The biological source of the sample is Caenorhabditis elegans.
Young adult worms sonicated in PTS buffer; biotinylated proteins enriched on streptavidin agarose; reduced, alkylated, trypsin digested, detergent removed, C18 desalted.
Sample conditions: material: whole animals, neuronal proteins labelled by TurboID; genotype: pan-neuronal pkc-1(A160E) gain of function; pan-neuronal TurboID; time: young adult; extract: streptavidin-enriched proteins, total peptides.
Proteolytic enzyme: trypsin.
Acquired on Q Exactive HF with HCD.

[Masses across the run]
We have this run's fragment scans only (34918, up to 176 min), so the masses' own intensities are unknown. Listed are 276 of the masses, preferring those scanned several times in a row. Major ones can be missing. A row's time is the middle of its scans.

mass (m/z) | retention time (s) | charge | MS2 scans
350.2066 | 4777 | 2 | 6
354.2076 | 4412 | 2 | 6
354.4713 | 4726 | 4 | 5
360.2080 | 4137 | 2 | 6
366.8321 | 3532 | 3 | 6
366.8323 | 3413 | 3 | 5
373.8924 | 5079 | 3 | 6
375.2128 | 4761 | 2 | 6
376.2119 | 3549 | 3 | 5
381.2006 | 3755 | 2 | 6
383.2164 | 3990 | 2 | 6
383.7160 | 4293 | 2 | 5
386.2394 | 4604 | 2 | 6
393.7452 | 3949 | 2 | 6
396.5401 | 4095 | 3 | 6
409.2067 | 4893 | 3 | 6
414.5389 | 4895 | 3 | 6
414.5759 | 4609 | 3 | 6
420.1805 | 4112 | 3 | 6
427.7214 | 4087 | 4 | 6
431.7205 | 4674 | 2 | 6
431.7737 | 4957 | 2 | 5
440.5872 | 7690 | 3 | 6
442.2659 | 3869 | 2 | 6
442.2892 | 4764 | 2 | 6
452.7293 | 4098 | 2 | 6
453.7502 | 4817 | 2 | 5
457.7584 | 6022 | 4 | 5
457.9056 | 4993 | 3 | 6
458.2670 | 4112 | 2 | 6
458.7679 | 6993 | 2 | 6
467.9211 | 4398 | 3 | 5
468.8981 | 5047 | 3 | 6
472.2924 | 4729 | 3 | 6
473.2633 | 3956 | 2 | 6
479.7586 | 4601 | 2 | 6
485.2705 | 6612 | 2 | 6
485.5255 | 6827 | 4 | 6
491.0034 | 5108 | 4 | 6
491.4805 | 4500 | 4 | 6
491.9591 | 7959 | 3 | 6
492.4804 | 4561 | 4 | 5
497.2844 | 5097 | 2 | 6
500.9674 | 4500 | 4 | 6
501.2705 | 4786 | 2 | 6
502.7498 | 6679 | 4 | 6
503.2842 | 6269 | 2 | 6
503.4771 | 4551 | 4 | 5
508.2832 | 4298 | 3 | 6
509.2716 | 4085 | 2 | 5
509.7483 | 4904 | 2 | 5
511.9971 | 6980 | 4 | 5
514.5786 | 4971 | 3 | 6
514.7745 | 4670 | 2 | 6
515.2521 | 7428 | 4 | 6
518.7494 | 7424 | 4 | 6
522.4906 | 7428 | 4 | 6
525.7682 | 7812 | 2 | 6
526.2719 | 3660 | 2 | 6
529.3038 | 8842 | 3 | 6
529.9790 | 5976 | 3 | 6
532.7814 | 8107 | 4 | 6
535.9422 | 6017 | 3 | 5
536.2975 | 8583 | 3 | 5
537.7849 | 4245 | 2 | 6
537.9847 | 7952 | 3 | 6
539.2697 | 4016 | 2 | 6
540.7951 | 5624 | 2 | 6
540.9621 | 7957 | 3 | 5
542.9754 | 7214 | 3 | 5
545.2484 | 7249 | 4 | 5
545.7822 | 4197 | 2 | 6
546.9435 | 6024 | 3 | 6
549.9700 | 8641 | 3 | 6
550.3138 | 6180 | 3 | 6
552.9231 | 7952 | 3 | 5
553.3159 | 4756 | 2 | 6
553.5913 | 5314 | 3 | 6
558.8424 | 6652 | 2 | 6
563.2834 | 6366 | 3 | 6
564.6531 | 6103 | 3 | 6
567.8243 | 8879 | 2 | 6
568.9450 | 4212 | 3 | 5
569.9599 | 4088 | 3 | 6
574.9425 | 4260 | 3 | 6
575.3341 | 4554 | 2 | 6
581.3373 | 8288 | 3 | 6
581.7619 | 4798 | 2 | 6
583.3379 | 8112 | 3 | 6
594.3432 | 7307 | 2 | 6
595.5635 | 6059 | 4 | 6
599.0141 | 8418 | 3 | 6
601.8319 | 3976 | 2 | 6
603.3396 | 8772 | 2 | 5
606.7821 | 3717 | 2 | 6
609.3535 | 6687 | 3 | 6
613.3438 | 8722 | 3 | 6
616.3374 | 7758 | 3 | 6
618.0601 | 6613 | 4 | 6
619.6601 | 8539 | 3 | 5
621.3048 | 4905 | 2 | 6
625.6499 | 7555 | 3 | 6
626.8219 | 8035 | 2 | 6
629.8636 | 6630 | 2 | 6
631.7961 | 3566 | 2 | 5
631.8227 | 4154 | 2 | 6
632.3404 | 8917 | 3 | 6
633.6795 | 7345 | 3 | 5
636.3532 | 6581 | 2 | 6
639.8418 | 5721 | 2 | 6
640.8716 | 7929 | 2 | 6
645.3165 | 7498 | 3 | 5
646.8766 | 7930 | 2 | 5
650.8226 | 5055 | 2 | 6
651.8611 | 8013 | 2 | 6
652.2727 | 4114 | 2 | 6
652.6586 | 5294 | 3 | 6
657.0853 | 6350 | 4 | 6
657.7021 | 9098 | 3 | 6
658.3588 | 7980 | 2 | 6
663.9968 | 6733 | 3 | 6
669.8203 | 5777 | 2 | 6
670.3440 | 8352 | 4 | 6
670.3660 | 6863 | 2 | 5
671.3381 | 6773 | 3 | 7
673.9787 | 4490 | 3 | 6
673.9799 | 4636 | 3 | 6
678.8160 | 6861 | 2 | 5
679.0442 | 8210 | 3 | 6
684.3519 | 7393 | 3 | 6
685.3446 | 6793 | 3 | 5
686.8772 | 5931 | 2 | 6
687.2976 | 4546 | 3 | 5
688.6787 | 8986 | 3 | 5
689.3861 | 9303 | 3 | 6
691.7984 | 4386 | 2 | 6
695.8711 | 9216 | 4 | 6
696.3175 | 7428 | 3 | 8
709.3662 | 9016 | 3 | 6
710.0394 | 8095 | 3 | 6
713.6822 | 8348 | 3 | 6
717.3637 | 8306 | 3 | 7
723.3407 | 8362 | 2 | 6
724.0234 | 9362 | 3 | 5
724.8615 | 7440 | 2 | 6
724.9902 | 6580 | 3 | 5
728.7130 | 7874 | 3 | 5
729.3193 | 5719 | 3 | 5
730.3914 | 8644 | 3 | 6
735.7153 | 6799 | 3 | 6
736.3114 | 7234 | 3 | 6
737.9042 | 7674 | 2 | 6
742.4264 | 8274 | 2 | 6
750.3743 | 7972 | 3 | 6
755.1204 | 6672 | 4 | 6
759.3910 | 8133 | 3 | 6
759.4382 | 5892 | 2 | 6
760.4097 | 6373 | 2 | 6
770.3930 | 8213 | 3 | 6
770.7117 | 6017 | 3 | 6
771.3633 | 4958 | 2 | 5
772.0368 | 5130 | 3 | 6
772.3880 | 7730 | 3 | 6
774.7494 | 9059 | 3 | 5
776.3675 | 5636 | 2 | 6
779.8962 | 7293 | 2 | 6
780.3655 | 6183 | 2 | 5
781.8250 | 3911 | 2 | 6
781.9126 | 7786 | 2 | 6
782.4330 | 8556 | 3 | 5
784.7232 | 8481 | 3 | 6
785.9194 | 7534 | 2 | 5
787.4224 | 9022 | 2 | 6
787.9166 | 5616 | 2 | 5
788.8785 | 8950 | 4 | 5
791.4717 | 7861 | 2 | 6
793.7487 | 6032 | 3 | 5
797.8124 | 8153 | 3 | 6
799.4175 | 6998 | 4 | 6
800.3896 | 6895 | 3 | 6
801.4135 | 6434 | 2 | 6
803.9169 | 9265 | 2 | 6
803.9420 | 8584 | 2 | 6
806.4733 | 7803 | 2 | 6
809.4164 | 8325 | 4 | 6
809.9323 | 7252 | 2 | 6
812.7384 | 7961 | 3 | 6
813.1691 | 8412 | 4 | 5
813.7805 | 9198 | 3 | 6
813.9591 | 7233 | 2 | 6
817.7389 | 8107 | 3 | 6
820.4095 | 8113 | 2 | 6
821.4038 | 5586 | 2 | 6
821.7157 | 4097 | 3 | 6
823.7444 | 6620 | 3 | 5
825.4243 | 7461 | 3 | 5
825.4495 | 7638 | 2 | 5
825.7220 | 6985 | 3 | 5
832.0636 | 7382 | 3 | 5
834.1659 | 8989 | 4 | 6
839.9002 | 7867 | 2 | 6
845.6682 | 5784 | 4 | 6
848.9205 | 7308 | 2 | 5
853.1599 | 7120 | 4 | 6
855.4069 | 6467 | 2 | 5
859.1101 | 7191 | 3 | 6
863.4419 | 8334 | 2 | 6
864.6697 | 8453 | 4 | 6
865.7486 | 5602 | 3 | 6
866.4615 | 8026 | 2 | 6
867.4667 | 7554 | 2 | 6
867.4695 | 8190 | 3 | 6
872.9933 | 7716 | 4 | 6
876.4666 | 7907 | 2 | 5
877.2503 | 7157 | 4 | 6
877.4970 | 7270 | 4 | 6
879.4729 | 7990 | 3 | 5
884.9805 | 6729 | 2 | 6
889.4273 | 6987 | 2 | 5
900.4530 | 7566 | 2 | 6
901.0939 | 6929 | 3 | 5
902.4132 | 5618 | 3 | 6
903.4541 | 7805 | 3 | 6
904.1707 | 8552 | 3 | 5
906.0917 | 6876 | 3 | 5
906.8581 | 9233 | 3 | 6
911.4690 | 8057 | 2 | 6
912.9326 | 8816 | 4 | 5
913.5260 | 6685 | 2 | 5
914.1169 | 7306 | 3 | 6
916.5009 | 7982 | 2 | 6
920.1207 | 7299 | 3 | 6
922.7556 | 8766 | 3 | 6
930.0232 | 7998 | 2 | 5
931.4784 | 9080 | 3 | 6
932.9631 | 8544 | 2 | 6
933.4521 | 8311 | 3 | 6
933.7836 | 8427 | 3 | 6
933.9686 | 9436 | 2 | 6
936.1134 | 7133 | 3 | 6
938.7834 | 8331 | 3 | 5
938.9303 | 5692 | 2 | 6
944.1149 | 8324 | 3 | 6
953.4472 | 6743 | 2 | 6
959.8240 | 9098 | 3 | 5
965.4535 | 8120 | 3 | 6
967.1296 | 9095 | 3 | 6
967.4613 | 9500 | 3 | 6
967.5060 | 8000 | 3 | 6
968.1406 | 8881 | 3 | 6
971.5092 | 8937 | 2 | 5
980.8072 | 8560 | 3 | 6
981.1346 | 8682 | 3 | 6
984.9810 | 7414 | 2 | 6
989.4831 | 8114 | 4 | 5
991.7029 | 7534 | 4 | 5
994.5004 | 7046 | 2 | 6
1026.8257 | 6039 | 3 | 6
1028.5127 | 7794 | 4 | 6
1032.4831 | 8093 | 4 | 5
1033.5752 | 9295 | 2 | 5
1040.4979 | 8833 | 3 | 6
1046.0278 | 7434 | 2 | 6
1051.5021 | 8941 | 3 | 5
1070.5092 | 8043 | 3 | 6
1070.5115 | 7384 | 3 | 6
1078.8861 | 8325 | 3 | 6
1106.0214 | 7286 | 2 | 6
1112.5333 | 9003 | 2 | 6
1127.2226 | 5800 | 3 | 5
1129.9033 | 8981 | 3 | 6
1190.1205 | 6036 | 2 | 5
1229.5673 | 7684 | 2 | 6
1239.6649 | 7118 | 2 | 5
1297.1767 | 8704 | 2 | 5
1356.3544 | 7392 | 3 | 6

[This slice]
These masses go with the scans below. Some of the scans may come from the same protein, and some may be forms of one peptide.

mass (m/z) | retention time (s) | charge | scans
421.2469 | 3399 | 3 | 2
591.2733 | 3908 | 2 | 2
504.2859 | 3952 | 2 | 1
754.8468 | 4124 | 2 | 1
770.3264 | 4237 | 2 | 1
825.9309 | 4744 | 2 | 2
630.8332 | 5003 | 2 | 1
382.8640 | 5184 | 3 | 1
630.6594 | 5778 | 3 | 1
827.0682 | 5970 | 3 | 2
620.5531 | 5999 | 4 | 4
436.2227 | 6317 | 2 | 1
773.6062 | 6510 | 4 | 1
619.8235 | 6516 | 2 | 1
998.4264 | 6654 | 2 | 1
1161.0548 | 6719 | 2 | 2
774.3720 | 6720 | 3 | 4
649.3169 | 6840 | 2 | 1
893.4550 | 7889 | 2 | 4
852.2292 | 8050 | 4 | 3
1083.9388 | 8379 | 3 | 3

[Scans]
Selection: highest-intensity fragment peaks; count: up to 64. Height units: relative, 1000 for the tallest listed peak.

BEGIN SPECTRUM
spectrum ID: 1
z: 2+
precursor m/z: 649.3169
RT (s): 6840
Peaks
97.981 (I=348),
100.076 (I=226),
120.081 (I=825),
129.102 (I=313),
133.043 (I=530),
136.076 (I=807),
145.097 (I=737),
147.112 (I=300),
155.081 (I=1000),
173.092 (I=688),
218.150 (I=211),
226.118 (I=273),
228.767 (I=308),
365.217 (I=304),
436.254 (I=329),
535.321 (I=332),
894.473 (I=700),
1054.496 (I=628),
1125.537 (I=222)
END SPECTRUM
Sequences that fit: {"ATAC[+57.0215]DMLVAFAK": 0.99}
From: Importin N-terminal domain-containing protein (imb-3, Q9N5V3)
Peaks accounted for:
* 155.08 = b2-H2O
* 120.08 = immonium F
* 145.10 = a2
* 894.47 = y8
* 173.09 = b2
* 1054.50 = y9
* 133.04 = immonium C(cam)
* 535.32 = y5
* 436.25 = y4
* 129.10 = y1-H2O
* 365.22 = y3
* 147.11 = y1
* 226.12 = b3-H2O
* 1125.54 = y10
* 218.15 = y2

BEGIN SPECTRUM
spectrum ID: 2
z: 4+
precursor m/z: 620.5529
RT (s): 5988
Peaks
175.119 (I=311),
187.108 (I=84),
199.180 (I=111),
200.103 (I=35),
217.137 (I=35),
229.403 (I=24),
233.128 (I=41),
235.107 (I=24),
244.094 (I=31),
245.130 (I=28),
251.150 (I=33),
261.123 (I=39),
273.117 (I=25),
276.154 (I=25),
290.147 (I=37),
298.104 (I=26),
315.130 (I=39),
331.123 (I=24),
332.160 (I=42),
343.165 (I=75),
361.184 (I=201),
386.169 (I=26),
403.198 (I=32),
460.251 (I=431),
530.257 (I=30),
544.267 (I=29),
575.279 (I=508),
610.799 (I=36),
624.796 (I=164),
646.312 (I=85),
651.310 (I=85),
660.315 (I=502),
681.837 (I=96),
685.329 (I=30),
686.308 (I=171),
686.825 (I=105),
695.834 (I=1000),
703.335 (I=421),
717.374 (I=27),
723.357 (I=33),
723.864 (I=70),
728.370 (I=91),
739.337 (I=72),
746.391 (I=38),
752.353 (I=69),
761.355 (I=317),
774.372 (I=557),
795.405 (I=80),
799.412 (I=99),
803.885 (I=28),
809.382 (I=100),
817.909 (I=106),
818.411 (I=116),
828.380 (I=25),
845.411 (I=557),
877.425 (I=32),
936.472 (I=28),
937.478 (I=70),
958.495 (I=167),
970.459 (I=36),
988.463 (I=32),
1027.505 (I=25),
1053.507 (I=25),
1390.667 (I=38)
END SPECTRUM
Sequences that fit: {"VKADRDESSPYAAMLAAQDVADR": 0.99}
From: Small ribosomal subunit protein uS11 (rps-14, P48150)
Peaks accounted for:
* 695.83 = b13++
* 774.37 = y7
* 845.41 = y8
* 575.28 = y5
* 660.32 = b12++
* 460.25 = y4
* 703.34 = y6
* 761.36 = b14++
* 175.12 = y1
* 361.18 = y3
* 686.31 = y6-NH3
* 958.50 = y9
* 624.80 = b11++
* 686.83 = b13-H2O++
* 809.38 = b15-NH3++
* 651.31 = b12-H2O++
* 343.17 = y6-H2O++
* 752.35 = b14-H2O++
* 332.16 = int. PYA
* 233.13 = int. PY-CO
* 261.12 = int. PY
* 315.13 = int. AQD
* 1390.67 = b13
* 290.15 = y2
* 970.46 = b9-H2O
* 200.10 = int. AQ
* 217.14 = int. ML-CO
* 988.46 = b9
* 403.20 = int. PYAA
* 244.09 = int. QD
* 685.33 = y6-H2O
* 245.13 = int. ML
* 386.17 = int. AAQD
* 828.38 = y8-NH3
* 273.12 = y2-NH3
* 235.11 = int. YA

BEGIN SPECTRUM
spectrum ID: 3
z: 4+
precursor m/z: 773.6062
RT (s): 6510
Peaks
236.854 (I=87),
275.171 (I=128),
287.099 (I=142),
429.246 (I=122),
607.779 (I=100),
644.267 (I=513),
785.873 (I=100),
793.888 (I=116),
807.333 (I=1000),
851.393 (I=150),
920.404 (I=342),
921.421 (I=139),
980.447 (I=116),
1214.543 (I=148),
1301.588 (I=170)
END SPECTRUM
Sequences that fit: {"HYDDLYIGNDALDVSVSPHFNQSNDQK": 0.90}
From: Intermediate Filament Organize (ifo-1, Q20330)
Peaks accounted for:
* 807.33 = b6
* 644.27 = b5
* 920.40 = b7
* 1301.59 = y11
* 851.39 = y15++
* 1214.54 = y10
* 287.10 = int. GND
* 275.17 = y2
* 980.45 = y8
* 793.89 = y14++
* 607.78 = y10++

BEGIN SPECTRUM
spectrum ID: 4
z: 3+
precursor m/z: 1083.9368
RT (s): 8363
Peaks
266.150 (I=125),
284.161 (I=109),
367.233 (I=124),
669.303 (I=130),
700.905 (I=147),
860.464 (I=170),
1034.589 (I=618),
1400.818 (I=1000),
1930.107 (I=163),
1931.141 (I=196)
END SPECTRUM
Sequences that fit: {"NTPC[+57.0215]PVSQPILIPSVFVPVAVPEPIPEKPK": 0.60}
From: Intermediate Filament Organize (ifo-1, Q20330), if the peptide is right
Peaks accounted for:
* 1400.82 = y13
* 1034.59 = y9
* 1930.11 = y18
* 700.91 = y13++
* 669.30 = b6
* 266.15 = int. PVS-H2O
* 367.23 = int. VPVA
* 284.16 = int. PVS

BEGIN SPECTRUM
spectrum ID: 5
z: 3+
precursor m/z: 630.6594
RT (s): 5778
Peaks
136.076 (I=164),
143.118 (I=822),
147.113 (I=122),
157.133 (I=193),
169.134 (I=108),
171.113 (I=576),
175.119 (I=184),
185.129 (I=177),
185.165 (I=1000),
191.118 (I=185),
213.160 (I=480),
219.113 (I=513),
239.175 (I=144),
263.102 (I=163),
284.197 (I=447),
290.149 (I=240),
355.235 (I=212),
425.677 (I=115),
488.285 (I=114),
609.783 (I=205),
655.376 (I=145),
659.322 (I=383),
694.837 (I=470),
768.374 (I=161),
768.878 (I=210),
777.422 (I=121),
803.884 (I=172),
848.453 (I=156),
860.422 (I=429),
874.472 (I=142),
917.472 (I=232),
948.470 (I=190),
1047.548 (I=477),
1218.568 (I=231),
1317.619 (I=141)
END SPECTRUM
Sequences that fit: {"AVIAFAVDNDEEKDVVR": 0.99}
From: Importin N-terminal domain-containing protein (imb-3, Q9N5V3)
Peaks accounted for:
* 185.17 = int. VI-CO
* 143.12 = a2
* 171.11 = b2
* 219.11 = int. AF
* 213.16 = int. VI
* 694.84 = y12++
* 284.20 = b3
* 860.42 = y15++
* 659.32 = y11++
* 290.15 = int. AFA
* 1218.57 = y10
* 355.24 = b4
* 768.88 = y13++ isotope
* 609.78 = y10++
* 157.13 = int. IA-CO
* 191.12 = int. AF-CO
* 175.12 = y1
* 185.13 = int. IA
* 803.88 = y14++
* 768.37 = y13++
* 874.47 = y7
* 1317.62 = y11
* 488.29 = y4

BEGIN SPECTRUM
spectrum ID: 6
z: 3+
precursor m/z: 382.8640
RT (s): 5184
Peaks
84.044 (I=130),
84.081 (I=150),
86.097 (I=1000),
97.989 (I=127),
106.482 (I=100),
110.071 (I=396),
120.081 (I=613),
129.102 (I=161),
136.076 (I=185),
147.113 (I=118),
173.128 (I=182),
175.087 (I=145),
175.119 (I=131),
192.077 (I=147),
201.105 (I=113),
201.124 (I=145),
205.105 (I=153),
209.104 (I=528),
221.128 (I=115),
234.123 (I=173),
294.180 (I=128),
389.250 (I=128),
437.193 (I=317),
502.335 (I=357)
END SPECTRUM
Sequences that fit: {"AHPMPATFFK": 0.99}
From: 4-hydroxyphenylpyruvate dioxygenase (hpd-1, Q22633)
Peaks accounted for:
* 120.08 = immonium F
* 209.10 = b2
* 110.07 = immonium H
* 437.19 = b4
* 129.10 = y1-H2O
* 84.08 = immonium K-NH3
* 294.18 = y2
* 147.11 = y1
* 221.13 = y3++

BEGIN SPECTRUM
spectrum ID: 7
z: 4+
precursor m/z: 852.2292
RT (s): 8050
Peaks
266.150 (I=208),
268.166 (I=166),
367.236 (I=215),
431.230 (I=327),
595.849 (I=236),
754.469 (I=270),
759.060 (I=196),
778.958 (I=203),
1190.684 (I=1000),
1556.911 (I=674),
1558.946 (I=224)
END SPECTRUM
Sequences that fit: {"NTPC[+57.0215]PVSQPILIPSVFVPVAVPEPIPEKPKR": 0.60}
From: Intermediate Filament Organize (ifo-1, Q20330), if the peptide is right
Peaks accounted for:
* 1190.68 = y10
* 1556.91 = y14
* 431.23 = int. PSVF
* 595.85 = y10++
* 778.96 = y14++
* 268.17 = int. PVA

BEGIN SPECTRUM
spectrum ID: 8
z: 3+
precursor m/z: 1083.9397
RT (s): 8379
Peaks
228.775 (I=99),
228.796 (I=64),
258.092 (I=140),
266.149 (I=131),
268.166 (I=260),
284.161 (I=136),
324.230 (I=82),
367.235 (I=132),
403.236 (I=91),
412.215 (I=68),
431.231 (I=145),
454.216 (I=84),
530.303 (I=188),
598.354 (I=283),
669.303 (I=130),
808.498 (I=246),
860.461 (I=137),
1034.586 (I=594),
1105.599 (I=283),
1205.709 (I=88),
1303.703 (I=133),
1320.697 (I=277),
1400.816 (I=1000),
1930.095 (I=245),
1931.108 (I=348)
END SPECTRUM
Sequences that fit: {"NTPC[+57.0215]PVSQPILIPSVFVPVAVPEPIPEKPK": 0.60}
From: Intermediate Filament Organize (ifo-1, Q20330), if the peptide is right
Peaks accounted for:
* 1400.82 = y13
* 1034.59 = y9
* 1931.11 = y18 isotope
* 598.35 = y5
* 1320.70 = b12
* 268.17 = int. PVA
* 808.50 = y7
* 1930.10 = y18
* 431.23 = int. PSVF
* 258.09 = int. PC[+57.0215]
* 284.16 = int. PVS
* 367.24 = int. VPVA
* 266.15 = int. PVS-H2O
* 669.30 = b6
* 324.23 = int. PIL

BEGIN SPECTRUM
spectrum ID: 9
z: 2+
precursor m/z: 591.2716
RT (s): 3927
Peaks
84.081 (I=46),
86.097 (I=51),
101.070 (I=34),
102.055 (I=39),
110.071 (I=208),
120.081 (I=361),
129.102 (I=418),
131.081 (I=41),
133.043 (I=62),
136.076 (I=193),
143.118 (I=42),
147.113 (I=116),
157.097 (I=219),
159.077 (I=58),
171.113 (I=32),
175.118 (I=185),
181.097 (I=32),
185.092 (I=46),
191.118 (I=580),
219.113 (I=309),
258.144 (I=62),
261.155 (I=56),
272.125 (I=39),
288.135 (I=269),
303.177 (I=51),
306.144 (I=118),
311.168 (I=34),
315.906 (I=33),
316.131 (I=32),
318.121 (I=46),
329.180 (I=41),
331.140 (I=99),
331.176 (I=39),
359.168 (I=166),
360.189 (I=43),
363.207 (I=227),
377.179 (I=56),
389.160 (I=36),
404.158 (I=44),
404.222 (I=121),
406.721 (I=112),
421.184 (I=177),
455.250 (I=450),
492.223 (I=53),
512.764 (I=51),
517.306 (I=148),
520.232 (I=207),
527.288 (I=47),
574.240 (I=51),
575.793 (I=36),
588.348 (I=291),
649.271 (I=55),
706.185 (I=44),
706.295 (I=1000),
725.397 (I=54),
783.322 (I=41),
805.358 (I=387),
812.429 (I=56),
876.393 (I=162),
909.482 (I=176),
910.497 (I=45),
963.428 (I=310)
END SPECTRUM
Sequences that fit: {"AFSAVGEGC[+57.0215]QR": 0.99}
From: Importin N-terminal domain-containing protein (imb-3, Q9N5V3)
Peaks accounted for:
* 706.30 = y6
* 191.12 = a2
* 129.10 = int. VG-CO
* 805.36 = y7
* 120.08 = immonium F
* 963.43 = y9
* 219.11 = b2
* 288.14 = b3-H2O
* 157.10 = int. VG
* 520.23 = y4
* 175.12 = y1
* 359.17 = b4-H2O
* 876.39 = y8
* 306.14 = b3
* 258.14 = int. SAV
* 133.04 = immonium C(cam)
* 159.08 = int. SA
* 377.18 = b4
* 649.27 = y5
* 303.18 = y2
* 143.12 = int. AV-CO
* 131.08 = int. SA-CO
* 102.06 = immonium E
* 101.07 = immonium Q
* 171.11 = int. AV
* 316.13 = y5-H2O++

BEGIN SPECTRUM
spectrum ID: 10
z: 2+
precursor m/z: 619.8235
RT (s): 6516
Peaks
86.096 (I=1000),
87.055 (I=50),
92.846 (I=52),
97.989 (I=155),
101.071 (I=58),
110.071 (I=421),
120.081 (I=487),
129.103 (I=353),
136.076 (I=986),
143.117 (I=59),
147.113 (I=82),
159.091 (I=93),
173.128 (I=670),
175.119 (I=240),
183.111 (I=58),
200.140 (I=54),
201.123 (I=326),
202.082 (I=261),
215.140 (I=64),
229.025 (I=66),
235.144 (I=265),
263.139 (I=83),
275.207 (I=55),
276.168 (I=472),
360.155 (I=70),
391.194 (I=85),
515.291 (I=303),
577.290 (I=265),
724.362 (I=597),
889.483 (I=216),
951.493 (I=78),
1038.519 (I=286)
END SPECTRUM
Sequences that fit: {"SLSNLFSVDTR": 0.99}
From: Intermediate Filament Organize (ifo-1, Q20330)
Peaks accounted for:
* 86.10 = immonium L/I
* 173.13 = a2
* 724.36 = y6
* 120.08 = immonium F
* 276.17 = y2
* 201.12 = b2
* 515.29 = b5
* 1038.52 = y9
* 577.29 = y5
* 202.08 = int. SN
* 175.12 = y1
* 391.19 = y3
* 951.49 = y8
* 183.11 = b2-H2O
* 87.06 = immonium N

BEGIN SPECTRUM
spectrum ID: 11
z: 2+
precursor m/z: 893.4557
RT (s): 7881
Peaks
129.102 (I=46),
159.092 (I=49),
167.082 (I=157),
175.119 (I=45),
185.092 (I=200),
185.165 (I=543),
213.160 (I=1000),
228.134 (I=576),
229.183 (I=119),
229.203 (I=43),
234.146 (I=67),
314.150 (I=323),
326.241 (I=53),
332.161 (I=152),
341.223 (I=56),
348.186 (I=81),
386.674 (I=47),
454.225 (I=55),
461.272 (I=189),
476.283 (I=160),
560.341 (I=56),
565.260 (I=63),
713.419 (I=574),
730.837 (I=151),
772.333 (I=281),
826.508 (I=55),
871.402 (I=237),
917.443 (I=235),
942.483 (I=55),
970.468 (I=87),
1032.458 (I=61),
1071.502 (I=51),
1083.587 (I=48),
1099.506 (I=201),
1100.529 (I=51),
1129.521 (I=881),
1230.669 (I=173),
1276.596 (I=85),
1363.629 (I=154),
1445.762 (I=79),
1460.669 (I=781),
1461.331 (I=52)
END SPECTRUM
Sequences that fit: {"IVIPSFPDYYDLSTR": 0.99}
From: Intermediate Filament Organize (ifo-1, Q20330)
Peaks accounted for:
* 213.16 = b2
* 1129.52 = y9
* 1460.67 = y12
* 185.17 = a2
* 314.15 = int. PSF-H2O
* 917.44 = y7
* 185.09 = int. PS
* 476.28 = y4
* 167.08 = int. PS-H2O
* 1363.63 = y11
* 332.16 = int. PSF
* 730.84 = y12++
* 1276.60 = y10
* 565.26 = y9++
* 1032.46 = y8
* 326.24 = b3
* 175.12 = y1

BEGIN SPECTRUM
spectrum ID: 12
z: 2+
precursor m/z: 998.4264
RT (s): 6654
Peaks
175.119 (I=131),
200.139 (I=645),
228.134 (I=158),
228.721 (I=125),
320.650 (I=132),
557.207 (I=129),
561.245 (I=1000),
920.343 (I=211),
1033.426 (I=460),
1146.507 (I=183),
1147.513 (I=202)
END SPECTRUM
Sequences that fit: {"EIGDC[+57.0215]FQLIDEDPEC[+57.0215]R": 0.90}
From: Delta(3,5)-Delta(2,4)-dienoyl-CoA isomerase, mitochondrial (CELE_F58A6.1, Q20959)
Peaks accounted for:
* 561.25 = y4
* 1033.43 = y8
* 920.34 = y7
* 1147.51 = y9 isotope
* 1146.51 = y9
* 175.12 = y1
* 557.21 = b5-H2O

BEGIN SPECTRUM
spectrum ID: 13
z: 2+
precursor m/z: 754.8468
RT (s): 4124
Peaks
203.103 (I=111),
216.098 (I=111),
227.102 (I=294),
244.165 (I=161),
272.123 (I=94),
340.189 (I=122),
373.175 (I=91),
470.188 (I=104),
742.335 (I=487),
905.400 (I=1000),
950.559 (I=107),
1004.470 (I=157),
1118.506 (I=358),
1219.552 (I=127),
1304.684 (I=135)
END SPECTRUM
Sequences that fit: {"TSTTNVYSSTYER": 0.90}
From: Intermediate Filament Organize (ifo-1, Q20330)
Peaks accounted for:
* 905.40 = y7
* 742.34 = y6
* 1118.51 = y9
* 1004.47 = y8
* 1219.55 = y10
* 216.10 = int. TN
* 203.10 = int. TT
* 272.12 = b3-H2O
* 373.18 = b4-H2O

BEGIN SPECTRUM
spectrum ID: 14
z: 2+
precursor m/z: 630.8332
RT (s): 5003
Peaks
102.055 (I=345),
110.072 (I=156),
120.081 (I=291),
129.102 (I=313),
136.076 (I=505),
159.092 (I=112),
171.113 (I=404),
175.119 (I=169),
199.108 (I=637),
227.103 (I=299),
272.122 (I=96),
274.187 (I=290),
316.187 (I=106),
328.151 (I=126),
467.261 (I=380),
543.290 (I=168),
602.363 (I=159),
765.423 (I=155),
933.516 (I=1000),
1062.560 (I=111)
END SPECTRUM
Sequences that fit: {"TPEPAYTVLNR": 0.99}
From: Intermediate Filament Organize (ifo-1, Q20330)
Peaks accounted for:
* 933.52 = y8
* 199.11 = b2
* 136.08 = immonium Y
* 171.11 = a2
* 467.26 = y8++
* 102.06 = immonium E
* 227.10 = int. PE
* 175.12 = y1
* 602.36 = y5
* 765.42 = y6
* 328.15 = b3
* 1062.56 = y9

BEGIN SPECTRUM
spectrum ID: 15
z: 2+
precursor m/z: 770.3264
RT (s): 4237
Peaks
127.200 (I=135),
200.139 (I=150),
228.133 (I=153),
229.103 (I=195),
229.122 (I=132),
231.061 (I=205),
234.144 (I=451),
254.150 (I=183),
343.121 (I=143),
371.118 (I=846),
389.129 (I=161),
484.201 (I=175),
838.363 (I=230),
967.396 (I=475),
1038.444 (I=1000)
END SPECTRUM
Sequences that fit: {"DDGTLAEC[+57.0215]SEEVSK": 0.90}
From: Microtubule-associated protein homolog maph-1.1 (maph-1.1, P91859)
Peaks accounted for:
* 1038.44 = y9
* 371.12 = b4-H2O
* 967.40 = y8
* 234.14 = y2
* 838.36 = y7
* 231.06 = b2
* 484.20 = y8++
* 389.13 = b4

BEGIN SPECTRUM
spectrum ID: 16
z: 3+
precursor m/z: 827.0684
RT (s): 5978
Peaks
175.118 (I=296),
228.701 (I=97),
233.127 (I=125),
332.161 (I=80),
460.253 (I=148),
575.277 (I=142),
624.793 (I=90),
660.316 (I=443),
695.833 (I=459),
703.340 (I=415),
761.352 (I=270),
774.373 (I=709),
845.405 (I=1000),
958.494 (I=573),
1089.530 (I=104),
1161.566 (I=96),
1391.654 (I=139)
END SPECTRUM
Same neutral mass as scan 2, at another charge and at about the same time. The peaks in common include that scan's b14++, y1, y4, y5, y6, y7, y8 and y9.
Sequences that fit: {"VKADRDESSPYAAMLAAQDVADR": 0.90}
From: Small ribosomal subunit protein uS11 (rps-14, P48150)
Peaks accounted for:
* 845.41 = y8
* 774.37 = y7
* 958.49 = y9
* 695.83 = b13++
* 660.32 = b12++
* 703.34 = y6
* 175.12 = y1
* 761.35 = b14++
* 460.25 = y4
* 575.28 = y5
* 1089.53 = y10
* 624.79 = b11++
* 332.16 = int. PYA

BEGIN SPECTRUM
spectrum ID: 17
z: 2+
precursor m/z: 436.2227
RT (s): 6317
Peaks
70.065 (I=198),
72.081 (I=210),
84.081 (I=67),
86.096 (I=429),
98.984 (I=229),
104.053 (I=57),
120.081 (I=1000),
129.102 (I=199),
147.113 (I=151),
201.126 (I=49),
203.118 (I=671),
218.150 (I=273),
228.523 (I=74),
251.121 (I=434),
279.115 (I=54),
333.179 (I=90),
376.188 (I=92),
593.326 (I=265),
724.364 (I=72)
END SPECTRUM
Sequences that fit: {"FMFLDAK": 0.99}
From: Intermediate Filament Organize (ifo-1, Q20330)
Peaks accounted for:
* 120.08 = immonium F
* 251.12 = a2
* 86.10 = immonium L/I
* 218.15 = y2
* 593.33 = y5
* 129.10 = y1-H2O
* 147.11 = y1
* 376.19 = int. FLD
* 333.18 = y3
* 724.36 = y6
* 84.08 = immonium K-NH3
* 104.05 = immonium M
* 279.12 = b2
* 201.13 = y2-NH3

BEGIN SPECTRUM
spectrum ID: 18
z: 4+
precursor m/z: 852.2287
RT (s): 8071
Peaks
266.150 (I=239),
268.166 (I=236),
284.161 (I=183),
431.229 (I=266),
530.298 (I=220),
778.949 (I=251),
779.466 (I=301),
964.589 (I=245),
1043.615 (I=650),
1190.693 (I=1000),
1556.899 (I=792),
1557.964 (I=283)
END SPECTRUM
Sequences that fit: {"NTPC[+57.0215]PVSQPILIPSVFVPVAVPEPIPEKPKR": 0.60}
From: Intermediate Filament Organize (ifo-1, Q20330), if the peptide is right
Peaks accounted for:
* 1190.69 = y10
* 1556.90 = y14
* 1043.62 = y19++
* 431.23 = int. PSVF
* 778.95 = y14++
* 964.59 = y8
* 266.15 = int. PVS-H2O
* 268.17 = int. PVA
* 530.30 = int. PSVFV
* 284.16 = int. PVS

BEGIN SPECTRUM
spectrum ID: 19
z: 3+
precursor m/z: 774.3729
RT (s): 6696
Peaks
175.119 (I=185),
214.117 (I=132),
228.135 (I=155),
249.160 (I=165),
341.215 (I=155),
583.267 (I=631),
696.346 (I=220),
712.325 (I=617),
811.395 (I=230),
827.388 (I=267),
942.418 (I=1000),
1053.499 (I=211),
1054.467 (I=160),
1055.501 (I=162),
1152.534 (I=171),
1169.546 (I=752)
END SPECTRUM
Sequences that fit: {"TEHGSTVVQNVNIDMIYGGMR": 0.99}
From: Probable citrate synthase, mitochondrial (cts-1, P34575)
Peaks accounted for:
* 942.42 = y8
* 1169.55 = y10
* 583.27 = y5
* 712.33 = b7
* 827.39 = y7
* 811.40 = b8
* 696.35 = y6
* 1053.50 = b10
* 175.12 = y1
* 1055.50 = y9
* 228.14 = int. VQ
* 214.12 = int. NV

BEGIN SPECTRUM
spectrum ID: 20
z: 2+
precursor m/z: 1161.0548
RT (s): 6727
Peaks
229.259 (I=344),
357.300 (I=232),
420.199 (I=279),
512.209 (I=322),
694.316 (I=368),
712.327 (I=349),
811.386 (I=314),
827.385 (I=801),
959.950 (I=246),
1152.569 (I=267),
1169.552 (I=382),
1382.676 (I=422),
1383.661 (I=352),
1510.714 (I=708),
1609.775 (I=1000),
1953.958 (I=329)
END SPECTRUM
The same neutral mass as scan 19, at another charge. Recurring here: that scan's b7, b8, y7 and y10.
Sequences that fit: {"TEHGSTVVQNVNIDMIYGGMR": 0.90}
From: Probable citrate synthase, mitochondrial (cts-1, P34575)
Peaks accounted for:
* 1609.78 = y14
* 827.39 = y7
* 1510.71 = y13
* 1382.68 = y12
* 1169.55 = y10
* 694.32 = b7-H2O
* 712.33 = b7
* 1953.96 = y18
* 512.21 = b5
* 811.39 = b8
* 420.20 = y4
* 1152.57 = b11

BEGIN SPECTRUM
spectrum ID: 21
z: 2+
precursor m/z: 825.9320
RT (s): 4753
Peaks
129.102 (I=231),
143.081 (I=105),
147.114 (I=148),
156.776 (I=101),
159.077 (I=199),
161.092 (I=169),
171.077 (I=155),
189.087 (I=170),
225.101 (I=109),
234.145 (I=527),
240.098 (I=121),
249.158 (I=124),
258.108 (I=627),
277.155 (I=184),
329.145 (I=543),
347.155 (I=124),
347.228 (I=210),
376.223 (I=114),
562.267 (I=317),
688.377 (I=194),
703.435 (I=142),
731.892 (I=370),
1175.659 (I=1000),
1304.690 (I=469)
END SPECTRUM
Sequences that fit: {"STSAEGSTNLKEVLSK": 0.99}
From: Probable citrate synthase, mitochondrial (cts-1, P34575)
Peaks accounted for:
* 1175.66 = y11
* 258.11 = b3-H2O
* 329.15 = b4-H2O
* 234.15 = y2
* 1304.69 = y12
* 731.89 = y14++
* 129.10 = y1-H2O
* 347.23 = y3
* 159.08 = int. SA
* 688.38 = y13++
* 189.09 = b2
* 161.09 = a2
* 171.08 = b2-H2O
* 147.11 = y1
* 703.44 = y6
* 347.16 = b4

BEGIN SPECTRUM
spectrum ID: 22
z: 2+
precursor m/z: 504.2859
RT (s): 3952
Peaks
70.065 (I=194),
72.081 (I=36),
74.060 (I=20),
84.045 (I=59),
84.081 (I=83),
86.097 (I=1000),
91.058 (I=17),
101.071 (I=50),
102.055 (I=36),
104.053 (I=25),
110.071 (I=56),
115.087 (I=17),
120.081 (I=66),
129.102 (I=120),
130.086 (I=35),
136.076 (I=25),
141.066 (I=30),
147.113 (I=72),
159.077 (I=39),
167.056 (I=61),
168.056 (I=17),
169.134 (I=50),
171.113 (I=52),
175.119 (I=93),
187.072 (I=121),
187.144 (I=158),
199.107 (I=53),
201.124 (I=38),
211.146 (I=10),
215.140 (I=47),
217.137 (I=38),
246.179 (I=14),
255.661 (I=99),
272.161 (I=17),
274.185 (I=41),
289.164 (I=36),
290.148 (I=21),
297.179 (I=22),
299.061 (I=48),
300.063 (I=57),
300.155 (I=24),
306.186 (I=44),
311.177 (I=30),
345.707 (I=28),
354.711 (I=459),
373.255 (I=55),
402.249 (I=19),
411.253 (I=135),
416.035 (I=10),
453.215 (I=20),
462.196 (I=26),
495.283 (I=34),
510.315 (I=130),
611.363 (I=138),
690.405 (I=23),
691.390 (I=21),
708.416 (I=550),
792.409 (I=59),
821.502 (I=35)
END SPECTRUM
Sequences that fit: {"ADLPTHVVR": 0.99}
From: Probable citrate synthase, mitochondrial (cts-1, P34575)
Peaks accounted for:
* 86.10 = immonium L/I
* 708.42 = y6
* 354.71 = y6++
* 70.07 = immonium P
* 611.36 = y5
* 411.25 = y7++
* 510.32 = y4
* 187.07 = b2
* 255.66 = y4++
* 175.12 = y1
* 110.07 = immonium H
* 373.26 = y3
* 199.11 = int. PT
* 171.11 = int. PT-CO
* 306.19 = y5++
* 274.19 = y2
* 159.08 = a2
* 72.08 = immonium V
* 821.50 = y7
* 495.28 = parent-H2O++
* 345.71 = y6-H2O++
* 300.16 = b3
* 690.41 = y6-H2O
* 297.18 = y5-H2O++
* 691.39 = y6-NH3
* 74.06 = immonium T
* 402.25 = y7-H2O++
* 272.16 = a3
* 211.15 = int. LP

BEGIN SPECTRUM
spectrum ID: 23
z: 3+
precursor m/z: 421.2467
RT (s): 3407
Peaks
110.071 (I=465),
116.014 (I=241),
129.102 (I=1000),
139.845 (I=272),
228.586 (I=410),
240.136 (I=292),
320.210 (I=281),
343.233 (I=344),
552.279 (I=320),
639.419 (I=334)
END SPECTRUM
Sequences that fit: {"PAAPGSAAPAKPVK": 0.85}
From: Microtubule-associated protein homolog maph-1.1 (maph-1.1, P91859)
Peaks accounted for:
* 129.10 = y1-H2O
* 343.23 = y3
* 639.42 = y6
* 552.28 = b7
* 240.14 = b3
* 320.21 = y6++

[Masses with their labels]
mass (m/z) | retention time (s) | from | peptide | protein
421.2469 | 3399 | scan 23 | PAAPGSAAPAKPVK | maph-1.1
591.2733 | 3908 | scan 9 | AFSAVGEGC[+57.0215]QR | imb-3
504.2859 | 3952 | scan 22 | ADLPTHVVR | cts-1
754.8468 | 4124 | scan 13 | TSTTNVYSSTYER | ifo-1
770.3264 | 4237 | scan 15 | DDGTLAEC[+57.0215]SEEVSK | maph-1.1
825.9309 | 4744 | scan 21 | STSAEGSTNLKEVLSK | cts-1
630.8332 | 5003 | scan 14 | TPEPAYTVLNR | ifo-1
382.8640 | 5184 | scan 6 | AHPMPATFFK | hpd-1
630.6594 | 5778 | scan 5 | AVIAFAVDNDEEKDVVR | imb-3
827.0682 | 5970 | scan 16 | VKADRDESSPYAAMLAAQDVADR | rps-14
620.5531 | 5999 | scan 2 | VKADRDESSPYAAMLAAQDVADR | rps-14
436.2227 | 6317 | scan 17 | FMFLDAK | ifo-1
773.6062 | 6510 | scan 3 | HYDDLYIGNDALDVSVSPHFNQSNDQK | ifo-1
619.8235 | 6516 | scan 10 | SLSNLFSVDTR | ifo-1
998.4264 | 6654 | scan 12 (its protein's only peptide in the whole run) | EIGDC[+57.0215]FQLIDEDPEC[+57.0215]R | Delta(3,5)-Delta(2,4)-dienoyl-CoA isomerase, mitochondrial (Q20959) (rests on one peptide)
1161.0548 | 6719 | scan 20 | TEHGSTVVQNVNIDMIYGGMR | cts-1
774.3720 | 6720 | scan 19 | TEHGSTVVQNVNIDMIYGGMR | cts-1
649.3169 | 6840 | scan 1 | ATAC[+57.0215]DMLVAFAK | imb-3
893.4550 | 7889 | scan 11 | IVIPSFPDYYDLSTR | ifo-1
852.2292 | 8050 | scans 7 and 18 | NTPC[+57.0215]PVSQPILIPSVFVPVAVPEPIPEKPKR (uncertain) | ifo-1, if the peptide is right
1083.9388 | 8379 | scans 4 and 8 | NTPC[+57.0215]PVSQPILIPSVFVPVAVPEPIPEKPK (uncertain) | ifo-1, if the peptide is right

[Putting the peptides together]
- Scans 1, 5 and 9: 3 peptides of Importin N-terminal domain-containing protein (imb-3, Q9N5V3). These scans cover residues 190-206, 378-388 and 669-680 of its 1092 residues.
- Scans 3, 10, 11, 13, 14 and 17: 6 peptides of Intermediate Filament Organize (ifo-1, Q20330). These scans cover residues 271-281, 330-342, 369-375, 415-425, 491-505 and 626-652 of its 1292 residues. Scans 4, 7, 8 and 18 may belong here too.
- Scans 15 and 23: 2 peptides of Microtubule-associated protein homolog maph-1.1 (maph-1.1, P91859). These scans cover residues 577-590 and 740-753 of its 878 residues.
- Scans 19, 20, 21 and 22: 3 peptides of Probable citrate synthase, mitochondrial (cts-1, P34575). These scans cover residues 26-41, 55-75 and 147-155 of its 468 residues.